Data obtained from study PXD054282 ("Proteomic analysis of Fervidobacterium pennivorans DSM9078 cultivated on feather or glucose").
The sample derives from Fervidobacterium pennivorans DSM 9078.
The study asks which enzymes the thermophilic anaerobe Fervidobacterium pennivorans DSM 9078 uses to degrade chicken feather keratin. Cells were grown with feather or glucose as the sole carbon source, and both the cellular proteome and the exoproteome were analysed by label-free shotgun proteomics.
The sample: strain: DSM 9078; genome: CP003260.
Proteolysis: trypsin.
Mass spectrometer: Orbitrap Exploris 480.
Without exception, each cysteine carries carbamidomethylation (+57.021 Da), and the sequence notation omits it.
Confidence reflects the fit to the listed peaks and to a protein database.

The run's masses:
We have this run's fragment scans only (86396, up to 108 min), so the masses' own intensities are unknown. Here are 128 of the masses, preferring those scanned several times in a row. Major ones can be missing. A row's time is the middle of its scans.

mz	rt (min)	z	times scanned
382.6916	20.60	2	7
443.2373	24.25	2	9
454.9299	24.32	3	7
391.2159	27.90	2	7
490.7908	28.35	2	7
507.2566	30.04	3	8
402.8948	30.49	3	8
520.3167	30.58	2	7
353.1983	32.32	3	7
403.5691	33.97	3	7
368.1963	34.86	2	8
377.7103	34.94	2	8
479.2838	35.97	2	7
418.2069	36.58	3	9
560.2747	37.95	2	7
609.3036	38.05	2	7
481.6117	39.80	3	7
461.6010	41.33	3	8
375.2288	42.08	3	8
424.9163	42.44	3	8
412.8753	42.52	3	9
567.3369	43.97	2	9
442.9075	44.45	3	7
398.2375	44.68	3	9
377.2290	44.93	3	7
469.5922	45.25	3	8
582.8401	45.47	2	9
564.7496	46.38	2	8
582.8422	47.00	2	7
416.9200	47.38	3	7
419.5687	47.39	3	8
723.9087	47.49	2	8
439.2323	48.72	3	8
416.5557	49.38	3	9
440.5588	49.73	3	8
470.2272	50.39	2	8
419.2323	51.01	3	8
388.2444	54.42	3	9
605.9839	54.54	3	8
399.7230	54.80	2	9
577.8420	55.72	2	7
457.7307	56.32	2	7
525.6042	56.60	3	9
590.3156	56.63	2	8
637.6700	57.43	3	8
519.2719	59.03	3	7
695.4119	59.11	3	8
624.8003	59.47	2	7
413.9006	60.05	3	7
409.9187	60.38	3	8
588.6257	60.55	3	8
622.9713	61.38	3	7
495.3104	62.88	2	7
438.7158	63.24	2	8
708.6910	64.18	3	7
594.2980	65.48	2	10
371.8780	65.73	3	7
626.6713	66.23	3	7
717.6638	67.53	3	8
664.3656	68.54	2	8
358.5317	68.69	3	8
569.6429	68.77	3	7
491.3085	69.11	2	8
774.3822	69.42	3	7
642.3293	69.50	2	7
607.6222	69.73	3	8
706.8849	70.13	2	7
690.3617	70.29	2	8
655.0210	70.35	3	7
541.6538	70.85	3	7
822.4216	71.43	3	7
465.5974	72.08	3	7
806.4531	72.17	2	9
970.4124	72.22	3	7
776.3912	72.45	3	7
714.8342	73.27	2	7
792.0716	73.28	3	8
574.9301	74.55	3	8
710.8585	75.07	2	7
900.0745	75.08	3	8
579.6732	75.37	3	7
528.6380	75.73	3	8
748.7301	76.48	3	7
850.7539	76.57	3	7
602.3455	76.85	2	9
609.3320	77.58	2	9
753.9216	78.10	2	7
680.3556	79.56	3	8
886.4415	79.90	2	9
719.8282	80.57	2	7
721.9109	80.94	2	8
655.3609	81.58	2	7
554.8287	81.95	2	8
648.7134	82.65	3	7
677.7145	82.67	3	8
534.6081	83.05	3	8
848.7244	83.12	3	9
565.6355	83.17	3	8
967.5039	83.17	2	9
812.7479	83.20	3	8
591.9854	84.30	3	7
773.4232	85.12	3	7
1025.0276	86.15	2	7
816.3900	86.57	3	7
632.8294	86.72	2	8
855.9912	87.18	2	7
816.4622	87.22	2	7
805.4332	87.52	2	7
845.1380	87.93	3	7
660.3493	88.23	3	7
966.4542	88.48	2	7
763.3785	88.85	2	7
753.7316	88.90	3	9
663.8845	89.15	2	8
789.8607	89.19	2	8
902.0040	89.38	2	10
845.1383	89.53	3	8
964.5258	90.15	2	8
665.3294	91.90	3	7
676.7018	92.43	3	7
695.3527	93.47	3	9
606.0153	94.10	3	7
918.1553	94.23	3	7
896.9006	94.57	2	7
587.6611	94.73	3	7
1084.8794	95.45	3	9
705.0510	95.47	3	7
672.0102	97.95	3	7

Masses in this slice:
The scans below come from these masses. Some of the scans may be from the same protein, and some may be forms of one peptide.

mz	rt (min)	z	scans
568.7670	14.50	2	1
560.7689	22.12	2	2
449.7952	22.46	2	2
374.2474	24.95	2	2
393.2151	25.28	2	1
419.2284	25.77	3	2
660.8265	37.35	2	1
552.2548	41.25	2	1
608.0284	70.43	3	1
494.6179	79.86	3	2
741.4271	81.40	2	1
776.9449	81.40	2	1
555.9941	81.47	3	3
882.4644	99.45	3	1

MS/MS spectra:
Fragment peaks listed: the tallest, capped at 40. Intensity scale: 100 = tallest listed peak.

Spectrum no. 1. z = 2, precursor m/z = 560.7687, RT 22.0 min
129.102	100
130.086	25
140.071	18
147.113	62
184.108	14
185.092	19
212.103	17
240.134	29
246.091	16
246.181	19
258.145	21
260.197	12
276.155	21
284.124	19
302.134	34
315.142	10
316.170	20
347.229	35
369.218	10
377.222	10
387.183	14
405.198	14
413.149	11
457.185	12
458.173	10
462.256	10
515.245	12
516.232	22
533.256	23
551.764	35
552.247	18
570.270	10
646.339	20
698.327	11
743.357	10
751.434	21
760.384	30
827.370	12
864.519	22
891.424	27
What each peak is:
- 129.102: y1-H2O
- 130.086: y1-NH3
- 147.113: y1
- 212.103: b2-H2O
- 246.091: internal-MN
- 258.145: y2-H2O
- 276.155: y2
- 405.198: y3
- 457.185: b4-H2O
- 458.173: b4-NH3
- 515.245: y4-H2O
- 516.232: y4-NH3
- 533.256: y4
- 551.764: p-H2O++
- 570.270: b5-H2O
- 646.339: y5
- 698.327: b6-H2O
- 743.357: y6-NH3
- 760.384: y6
- 827.370: b7-H2O
- 891.424: y7
Best candidate: QTMNIQEEK - confident
From: Electron transfer flavoprotein, alpha subunit (Ferpe_1162, H9UCL8)

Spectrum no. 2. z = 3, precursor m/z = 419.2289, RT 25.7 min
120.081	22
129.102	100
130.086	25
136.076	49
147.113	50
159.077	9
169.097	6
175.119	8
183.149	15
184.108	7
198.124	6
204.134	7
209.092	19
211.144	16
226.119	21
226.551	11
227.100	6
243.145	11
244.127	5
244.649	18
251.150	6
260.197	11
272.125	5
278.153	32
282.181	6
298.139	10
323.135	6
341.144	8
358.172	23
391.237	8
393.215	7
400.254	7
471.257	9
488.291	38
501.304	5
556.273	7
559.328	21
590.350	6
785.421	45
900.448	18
What each peak is:
- 129.102: y1-H2O
- 130.086: y1-NH3
- 147.113: y1
- 244.649: y4++
- 278.153: y2
- 282.181: internal-API
- 298.139: internal-PEA
- 358.172: internal-NKD
- 391.237: y3
- 393.215: y7++
- 471.257: b4
- 488.291: y4
- 559.328: y5
- 785.421: y7
- 900.448: y8
Best candidate: INKDPEAPIMK - confident
From: Electron transfer flavoprotein, alpha subunit (Ferpe_1162, H9UCL8)

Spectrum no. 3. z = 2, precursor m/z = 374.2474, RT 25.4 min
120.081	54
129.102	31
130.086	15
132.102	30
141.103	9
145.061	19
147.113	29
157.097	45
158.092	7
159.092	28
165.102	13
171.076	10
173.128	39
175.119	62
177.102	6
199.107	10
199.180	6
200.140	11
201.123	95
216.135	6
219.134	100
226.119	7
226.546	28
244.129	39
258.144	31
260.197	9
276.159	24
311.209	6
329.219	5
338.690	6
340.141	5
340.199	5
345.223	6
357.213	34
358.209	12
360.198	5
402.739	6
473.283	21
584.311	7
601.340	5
What each peak is: none
Best candidate: none found

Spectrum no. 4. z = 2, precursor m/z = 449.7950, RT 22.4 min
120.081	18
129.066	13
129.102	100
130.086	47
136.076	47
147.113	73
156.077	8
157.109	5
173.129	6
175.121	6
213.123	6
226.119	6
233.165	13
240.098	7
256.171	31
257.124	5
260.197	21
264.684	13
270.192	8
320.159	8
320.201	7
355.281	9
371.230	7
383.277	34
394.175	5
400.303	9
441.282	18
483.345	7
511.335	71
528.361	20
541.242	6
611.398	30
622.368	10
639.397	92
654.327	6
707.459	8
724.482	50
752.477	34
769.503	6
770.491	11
What each peak is:
- 129.102: y1-H2O
- 130.086: y1-NH3
- 147.113: y1
- 256.171: b4++
- 257.124: internal-QQ
- 260.197: y2
- 270.192: b2
- 320.201: b5++
- 355.281: a3
- 371.230: y3-NH3
- 383.277: b3
- 441.282: p-NH3++
- 511.335: b4
- 611.398: a5
- 622.368: b5-NH3
- 639.397: b5
- 724.482: a6
- 752.477: b6
Best candidate: RLIQQLK - confident
From: Electron transfer flavoprotein, alpha subunit (Ferpe_1162, H9UCL8)

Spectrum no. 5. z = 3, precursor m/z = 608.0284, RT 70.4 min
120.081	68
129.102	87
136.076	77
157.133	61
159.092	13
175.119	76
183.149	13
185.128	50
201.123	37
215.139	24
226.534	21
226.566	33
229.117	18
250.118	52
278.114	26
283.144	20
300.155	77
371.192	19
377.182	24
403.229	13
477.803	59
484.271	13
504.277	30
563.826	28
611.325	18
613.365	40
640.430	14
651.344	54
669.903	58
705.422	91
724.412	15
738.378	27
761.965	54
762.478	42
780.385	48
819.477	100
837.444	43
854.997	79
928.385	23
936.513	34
What each peak is:
- 157.133: a2
- 159.092: immonium W
- 175.119: y1
- 185.128: b2
- 201.123: internal-DL-CO
- 229.117: internal-DL
- 300.155: b3
- 371.192: internal-ADLA
- 477.803: y7++
- 484.271: b5
- 563.826: y9++
- 613.365: y10++
- 640.430: y5
- 669.903: y11++
- 705.422: y12++
- 761.965: y13++
- 819.477: y14++
- 854.997: y15++
Best candidate: IADLAIVGDWKPIVRR - confident
From: Electron transfer flavoprotein, alpha subunit (Ferpe_1162, H9UCL8)
Likely interfering peptide: YFKDMQDIEFTVER, charge 3, m/z 607.62; its peaks: y3 403.229, y4 504.277, y5 651.344, y6 780.385, b7 928.385

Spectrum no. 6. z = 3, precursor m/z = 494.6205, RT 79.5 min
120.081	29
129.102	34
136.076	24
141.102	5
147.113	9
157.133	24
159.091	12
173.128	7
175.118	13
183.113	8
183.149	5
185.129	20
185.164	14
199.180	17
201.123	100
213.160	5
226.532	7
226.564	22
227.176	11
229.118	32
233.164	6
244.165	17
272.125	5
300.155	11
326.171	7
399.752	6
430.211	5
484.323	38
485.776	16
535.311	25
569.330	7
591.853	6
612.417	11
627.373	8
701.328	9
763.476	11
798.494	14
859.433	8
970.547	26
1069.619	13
Compared with scan 5, the neutral mass is about 340.22 Da lighter. The peaks in common include scan 5's y1. Shifted by that mass, divided by the ion's charge: scan 5's y12++ to 535.311 (y9++ here), y13++ to 591.853 (y10++ here).
What each peak is:
- 157.133: internal-LA-CO
- 159.091: immonium W
- 175.118: y1
- 185.129: internal-LA
- 185.164: internal-IV-CO
- 201.123: a2
- 213.160: internal-IV
- 229.118: b2
- 272.125: internal-VGD
- 300.155: b3
- 399.752: y6++
- 484.323: y4
- 485.776: y8++
- 535.311: y9++
- 569.330: b6
- 591.853: y10++
- 612.417: y5
- 627.373: y11++
- 798.494: y6
- 970.547: y8
- 1069.619: y9
Best candidate: DLAIVGDWKPIVR - confident
From: Electron transfer flavoprotein, alpha subunit (Ferpe_1162, H9UCL8)

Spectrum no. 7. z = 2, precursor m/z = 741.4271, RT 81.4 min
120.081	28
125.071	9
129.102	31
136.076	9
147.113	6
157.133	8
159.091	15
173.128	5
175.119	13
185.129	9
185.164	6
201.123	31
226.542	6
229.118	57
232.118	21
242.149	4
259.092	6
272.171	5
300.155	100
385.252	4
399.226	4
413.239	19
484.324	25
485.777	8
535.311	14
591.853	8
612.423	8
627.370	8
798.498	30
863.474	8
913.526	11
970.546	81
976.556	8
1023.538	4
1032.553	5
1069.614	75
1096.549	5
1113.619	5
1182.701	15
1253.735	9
The same neutral mass as scan 6, in a different charge state, but 2 min later. Shared peaks include scan 6's y5, y6, y8, y8++, y9, y9++, y10++ and y11++.
What each peak is:
- 157.133: internal-LA-CO
- 159.091: immonium W
- 175.119: y1
- 185.129: internal-LA
- 201.123: a2
- 229.118: b2
- 300.155: b3
- 413.239: b4
- 484.324: y4
- 485.777: y8++
- 535.311: y9++
- 591.853: y10++
- 612.423: y5
- 627.370: y11++
- 798.498: y6
- 913.526: y7
- 970.546: y8
- 1069.614: y9
- 1182.701: y10
- 1253.735: y11
Best candidate: DLAIVGDWKPIVR - confident
From: Electron transfer flavoprotein, alpha subunit (Ferpe_1162, H9UCL8)

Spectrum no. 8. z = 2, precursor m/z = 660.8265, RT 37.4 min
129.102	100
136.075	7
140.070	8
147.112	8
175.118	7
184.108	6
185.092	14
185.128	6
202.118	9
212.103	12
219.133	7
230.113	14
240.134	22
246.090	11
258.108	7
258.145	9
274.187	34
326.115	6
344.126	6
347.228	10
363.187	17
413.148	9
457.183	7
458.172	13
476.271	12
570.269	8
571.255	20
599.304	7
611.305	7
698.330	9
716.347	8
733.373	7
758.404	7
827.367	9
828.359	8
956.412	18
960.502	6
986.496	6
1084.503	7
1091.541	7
Compared with scan 1, this peptide measures about 200.12 Da heavier. Moved by the same mass: scan 1's y1 to 347.228 (y3 here), y2 to 476.271 (y4 here), y4 to 733.373 (y6 here), y6 to 960.502 (y8 here), y7 to 1091.541 (y9 here).
What each peak is:
- 202.118: a2
- 212.103: b2-H2O
- 219.133: y2
- 230.113: b2
- 240.134: internal-EK-H2O
- 246.090: internal-MN
- 258.108: internal-QE
- 258.145: internal-EK
- 344.126: b3-NH3
- 347.228: y3
- 457.183: b4-H2O
- 458.172: b4-NH3
- 476.271: y4
- 570.269: b5-H2O
- 571.255: b5-NH3
- 599.304: b10-H2O++
- 698.330: b6-H2O
- 716.347: b6
- 733.373: y6
- 827.367: b7-H2O
- 828.359: b7-NH3
- 956.412: b8-H2O
- 960.502: y8
- 1084.503: b9-H2O
- 1091.541: y9
Best candidate: QTMNIQEEKIS - confident
From: Electron transfer flavoprotein, alpha subunit (Ferpe_1162, H9UCL8)

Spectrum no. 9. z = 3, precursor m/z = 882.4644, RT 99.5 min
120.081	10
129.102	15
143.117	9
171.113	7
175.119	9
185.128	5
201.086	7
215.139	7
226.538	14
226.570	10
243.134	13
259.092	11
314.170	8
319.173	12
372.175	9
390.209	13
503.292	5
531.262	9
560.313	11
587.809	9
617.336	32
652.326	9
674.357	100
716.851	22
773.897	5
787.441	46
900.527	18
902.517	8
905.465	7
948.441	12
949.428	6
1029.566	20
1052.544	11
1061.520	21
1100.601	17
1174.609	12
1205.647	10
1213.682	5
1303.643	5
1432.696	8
What each peak is:
- 120.081: immonium F
- 129.102: a2
- 143.117: internal-LG-CO
- 171.113: internal-LG
- 175.119: y1
- 185.128: internal-LA
- 201.086: internal-AE
- 215.139: internal-EL-CO
- 243.134: internal-EL
- 259.092: internal-EE
- 314.170: internal-ELA
- 319.173: y3
- 372.175: internal-LEE
- 390.209: y4
- 503.292: y5
- 531.262: b10++
- 560.313: y6
- 587.809: b11++
- 617.336: y7
- 652.326: b12++
- 674.357: y8
- 716.851: b13++
- 787.441: y9
- 900.527: y10
- 948.441: b9
- 1029.566: y11
- 1061.520: b10
- 1100.601: y12
- 1174.609: b11
- 1213.682: y13
- 1303.643: b12
- 1432.696: b13
Best candidate: GVGSKENFELLEELAELLGGGIAGSR - confident
From: Electron transfer flavoprotein, alpha subunit (Ferpe_1162, H9UCL8)

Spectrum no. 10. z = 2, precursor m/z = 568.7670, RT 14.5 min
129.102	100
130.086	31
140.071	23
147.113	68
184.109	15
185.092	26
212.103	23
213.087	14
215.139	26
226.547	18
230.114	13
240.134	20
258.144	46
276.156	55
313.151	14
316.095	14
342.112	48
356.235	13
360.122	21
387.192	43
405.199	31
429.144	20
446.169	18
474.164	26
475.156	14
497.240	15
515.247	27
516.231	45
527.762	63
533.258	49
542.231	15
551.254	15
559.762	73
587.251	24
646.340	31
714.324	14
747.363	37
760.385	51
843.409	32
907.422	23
Compared with scan 1, this peptide measures about 16.00 Da heavier. Recurring here: scan 1's y1, y2, y3, y4, y5 and y6. Shifted by that mass: scan 1's y7 to 907.422.
What each peak is:
- 129.102: y1-H2O
- 130.086: y1-NH3
- 147.113: y1
- 212.103: b2-H2O
- 213.087: b2-NH3
- 230.114: b2
- 258.144: y2-H2O
- 276.156: y2
- 313.151: b3-CH4SO
- 360.122: b3-NH3
- 387.192: y3-H2O
- 405.199: y3
- 474.164: b4-NH3
- 515.247: y4-H2O
- 516.231: y4-NH3
- 533.258: y4
- 559.762: p-H2O++
- 587.251: b5-NH3
- 646.340: y5
- 714.324: b6-H2O
- 760.385: y6
- 907.422: y7
Best candidate: QTM[+15.9949]NIQEEK - confident
From: Electron transfer flavoprotein, alpha subunit (Ferpe_1162, H9UCL8)

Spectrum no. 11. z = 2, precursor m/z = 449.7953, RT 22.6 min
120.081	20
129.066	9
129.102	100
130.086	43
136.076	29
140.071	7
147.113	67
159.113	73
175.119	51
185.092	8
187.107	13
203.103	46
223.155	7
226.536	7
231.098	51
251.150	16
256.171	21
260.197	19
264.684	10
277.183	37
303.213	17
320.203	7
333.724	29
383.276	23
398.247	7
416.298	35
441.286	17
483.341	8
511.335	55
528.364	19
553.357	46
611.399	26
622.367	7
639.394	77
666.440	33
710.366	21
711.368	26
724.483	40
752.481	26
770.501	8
Same precursor as scan 4 and at about the same time. Shared peaks include that scan's b3, b4, b4++, b5, b5++, b6, y1 and y2.
What each peak is:
- 129.102: y1-H2O
- 130.086: y1-NH3
- 147.113: y1
- 256.171: b4++
- 260.197: y2
- 320.203: b5++
- 383.276: b3
- 441.286: p-NH3++
- 483.341: a4
- 511.335: b4
- 611.399: a5
- 622.367: b5-NH3
- 639.394: b5
- 724.483: a6
- 752.481: b6
Best candidate: RLIQQLK - confident
From: Electron transfer flavoprotein, alpha subunit (Ferpe_1162, H9UCL8)

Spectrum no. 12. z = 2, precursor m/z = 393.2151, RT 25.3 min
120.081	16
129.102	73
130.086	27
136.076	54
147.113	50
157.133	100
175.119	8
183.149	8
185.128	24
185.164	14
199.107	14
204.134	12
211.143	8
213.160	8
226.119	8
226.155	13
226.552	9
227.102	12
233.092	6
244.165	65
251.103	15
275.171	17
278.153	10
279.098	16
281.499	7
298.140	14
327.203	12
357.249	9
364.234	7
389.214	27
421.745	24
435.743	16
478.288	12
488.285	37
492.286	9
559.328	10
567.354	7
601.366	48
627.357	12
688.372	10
Against scan 2, this peptide measures about 470.25 Da lighter. Recurring here: scan 2's y1, y2, y4 and y5.
What each peak is:
- 129.102: y1-H2O
- 130.086: y1-NH3
- 147.113: y1
- 199.107: a2
- 227.102: b2
- 278.153: y2
- 298.140: b3
- 488.285: y4
- 559.328: y5
- 688.372: y6
Best candidate: PEAPIMK - confident
From: Electron transfer flavoprotein, alpha subunit (Ferpe_1162, H9UCL8)

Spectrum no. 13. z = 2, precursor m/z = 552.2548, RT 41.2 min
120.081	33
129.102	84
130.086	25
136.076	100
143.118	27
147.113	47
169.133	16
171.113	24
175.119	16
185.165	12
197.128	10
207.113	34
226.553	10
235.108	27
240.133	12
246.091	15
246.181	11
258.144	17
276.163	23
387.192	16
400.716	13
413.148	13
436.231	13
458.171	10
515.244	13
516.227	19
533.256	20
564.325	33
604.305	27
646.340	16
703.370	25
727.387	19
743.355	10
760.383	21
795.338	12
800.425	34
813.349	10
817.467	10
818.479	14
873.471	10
Compared with scan 1, the neutral mass is about 17.03 Da lighter. Recurring here: that scan's y1, y4, y5 and y6.
What each peak is:
- 129.102: y1-H2O
- 130.086: y1-NH3
- 147.113: y1
- 258.144: y2-H2O
- 458.171: b4
- 515.244: y4-H2O
- 516.227: y4-NH3
- 533.256: y4
- 646.340: y5
- 743.355: y6-NH3
- 760.383: y6
Best candidate: [-17.0265]-QTMNIQEEK - confident
From: Electron transfer flavoprotein, alpha subunit (Ferpe_1162, H9UCL8)

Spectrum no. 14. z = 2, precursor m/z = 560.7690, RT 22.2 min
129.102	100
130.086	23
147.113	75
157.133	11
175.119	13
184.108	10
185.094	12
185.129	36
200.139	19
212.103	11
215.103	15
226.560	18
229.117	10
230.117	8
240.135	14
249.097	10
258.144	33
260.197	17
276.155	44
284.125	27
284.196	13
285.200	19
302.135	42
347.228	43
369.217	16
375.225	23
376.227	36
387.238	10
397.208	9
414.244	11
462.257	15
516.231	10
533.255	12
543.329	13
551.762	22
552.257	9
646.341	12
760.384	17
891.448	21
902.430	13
The same precursor as scan 1 and at about the same time. The peaks in common include that scan's y1, y2, y4, y5 and y6.
What each peak is:
- 129.102: y1-H2O
- 130.086: y1-NH3
- 147.113: y1
- 212.103: b2-H2O
- 258.144: y2-H2O
- 276.155: y2
- 516.231: y4-NH3
- 533.255: y4
- 551.762: p-H2O++
- 552.257: p-NH3++
- 646.341: y5
- 760.384: y6
Best candidate: QTMNIQEEK - confident
From: Electron transfer flavoprotein, alpha subunit (Ferpe_1162, H9UCL8)

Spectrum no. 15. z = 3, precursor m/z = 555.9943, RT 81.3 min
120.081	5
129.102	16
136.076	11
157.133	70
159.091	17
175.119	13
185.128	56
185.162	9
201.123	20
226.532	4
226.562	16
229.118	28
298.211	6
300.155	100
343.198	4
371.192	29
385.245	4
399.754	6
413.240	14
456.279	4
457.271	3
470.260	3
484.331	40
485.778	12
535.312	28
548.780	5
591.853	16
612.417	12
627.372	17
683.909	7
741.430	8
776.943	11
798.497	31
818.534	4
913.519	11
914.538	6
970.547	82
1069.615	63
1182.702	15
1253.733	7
Compared with scan 5, this peptide measures about 156.10 Da lighter. The peaks in common include scan 5's b2, b3 and y1. Shifted by that mass, divided by the ion's charge: scan 5's y5 to 484.331 (y4 here), y7++ to 399.754 (y6++ here), y9++ to 485.778 (y8++ here), y10++ to 535.312 (y9++ here), y11++ to 591.853 (y10++ here).
What each peak is:
- 157.133: a2
- 159.091: immonium W
- 175.119: y1
- 185.128: b2
- 201.123: internal-DL-CO
- 229.118: internal-DL
- 298.211: internal-LAI
- 300.155: b3
- 371.192: internal-ADLA
- 385.245: a4
- 399.754: y6++
- 413.240: b4
- 456.279: y12+++
- 457.271: y7++
- 484.331: y4
- 485.778: y8++
- 535.312: y9++
- 591.853: y10++
- 612.417: y5
- 627.372: y11++
- 683.909: y12++
- 741.430: y13++
- 776.943: y14++
- 798.497: y6
- 913.519: y7
- 970.547: y8
- 1069.615: y9
- 1182.702: y10
- 1253.733: y11
Best candidate: IADLAIVGDWKPIVR - confident
From: Electron transfer flavoprotein, alpha subunit (Ferpe_1162, H9UCL8)

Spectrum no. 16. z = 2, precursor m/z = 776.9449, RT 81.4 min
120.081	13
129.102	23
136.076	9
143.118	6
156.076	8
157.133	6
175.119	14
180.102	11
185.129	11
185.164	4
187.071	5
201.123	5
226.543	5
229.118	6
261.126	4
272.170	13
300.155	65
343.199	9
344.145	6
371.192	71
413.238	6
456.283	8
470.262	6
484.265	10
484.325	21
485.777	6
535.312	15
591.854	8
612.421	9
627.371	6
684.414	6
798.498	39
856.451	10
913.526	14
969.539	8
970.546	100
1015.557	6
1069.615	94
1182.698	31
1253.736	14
Against scan 6, this peptide measures about 71.04 Da heavier. The peaks in common include scan 6's y5, y6, y8, y8++, y9, y9++, y10++ and y11++. Moved by the same mass: that scan's b2 to 300.155 (b3 here), b3 to 371.192 (b4 here).
What each peak is:
- 157.133: internal-LA-CO
- 175.119: y1
- 185.129: internal-LA
- 187.071: b2
- 201.123: internal-DL-CO
- 229.118: internal-DL
- 300.155: b3
- 343.199: a4
- 371.192: b4
- 413.238: internal-DLAI
- 484.325: y4
- 485.777: y8++
- 535.312: y9++
- 591.854: y10++
- 612.421: y5
- 627.371: y11++
- 798.498: y6
- 913.526: y7
- 970.546: y8
- 1069.615: y9
- 1182.698: y10
- 1253.736: y11
Best candidate: ADLAIVGDWKPIVR - confident
From: Electron transfer flavoprotein, alpha subunit (Ferpe_1162, H9UCL8)

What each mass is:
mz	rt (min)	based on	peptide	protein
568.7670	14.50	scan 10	QTM[+15.9949]NIQEEK	Electron transfer flavoprotein, alpha subunit (H9UCL8)
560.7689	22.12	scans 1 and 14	QTMNIQEEK	Electron transfer flavoprotein, alpha subunit (H9UCL8)
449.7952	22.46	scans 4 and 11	RLIQQLK	Electron transfer flavoprotein, alpha subunit (H9UCL8)
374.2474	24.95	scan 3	unassigned	-
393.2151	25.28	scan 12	PEAPIMK	Electron transfer flavoprotein, alpha subunit (H9UCL8)
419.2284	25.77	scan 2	INKDPEAPIMK	Electron transfer flavoprotein, alpha subunit (H9UCL8)
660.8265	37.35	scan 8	QTMNIQEEKIS	Electron transfer flavoprotein, alpha subunit (H9UCL8)
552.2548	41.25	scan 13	[-17.0265]-QTMNIQEEK	Electron transfer flavoprotein, alpha subunit (H9UCL8)
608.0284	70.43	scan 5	IADLAIVGDWKPIVRR	Electron transfer flavoprotein, alpha subunit (H9UCL8)
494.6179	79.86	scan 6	DLAIVGDWKPIVR	Electron transfer flavoprotein, alpha subunit (H9UCL8)
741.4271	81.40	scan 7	DLAIVGDWKPIVR	Electron transfer flavoprotein, alpha subunit (H9UCL8)
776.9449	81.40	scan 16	ADLAIVGDWKPIVR	Electron transfer flavoprotein, alpha subunit (H9UCL8)
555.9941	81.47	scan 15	IADLAIVGDWKPIVR	Electron transfer flavoprotein, alpha subunit (H9UCL8)
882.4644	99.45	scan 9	GVGSKENFELLEELAELLGGGIAGSR	Electron transfer flavoprotein, alpha subunit (H9UCL8)

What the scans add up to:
- Scans 1, 2, 4, 5, 6, 7, 8, 9, 10, 11, 12, 13, 14, 15 and 16: 10 peptides of Electron transfer flavoprotein, alpha subunit (Ferpe_1162, H9UCL8). These scans cover residues 216-241 and 291-334 of its 334 residues.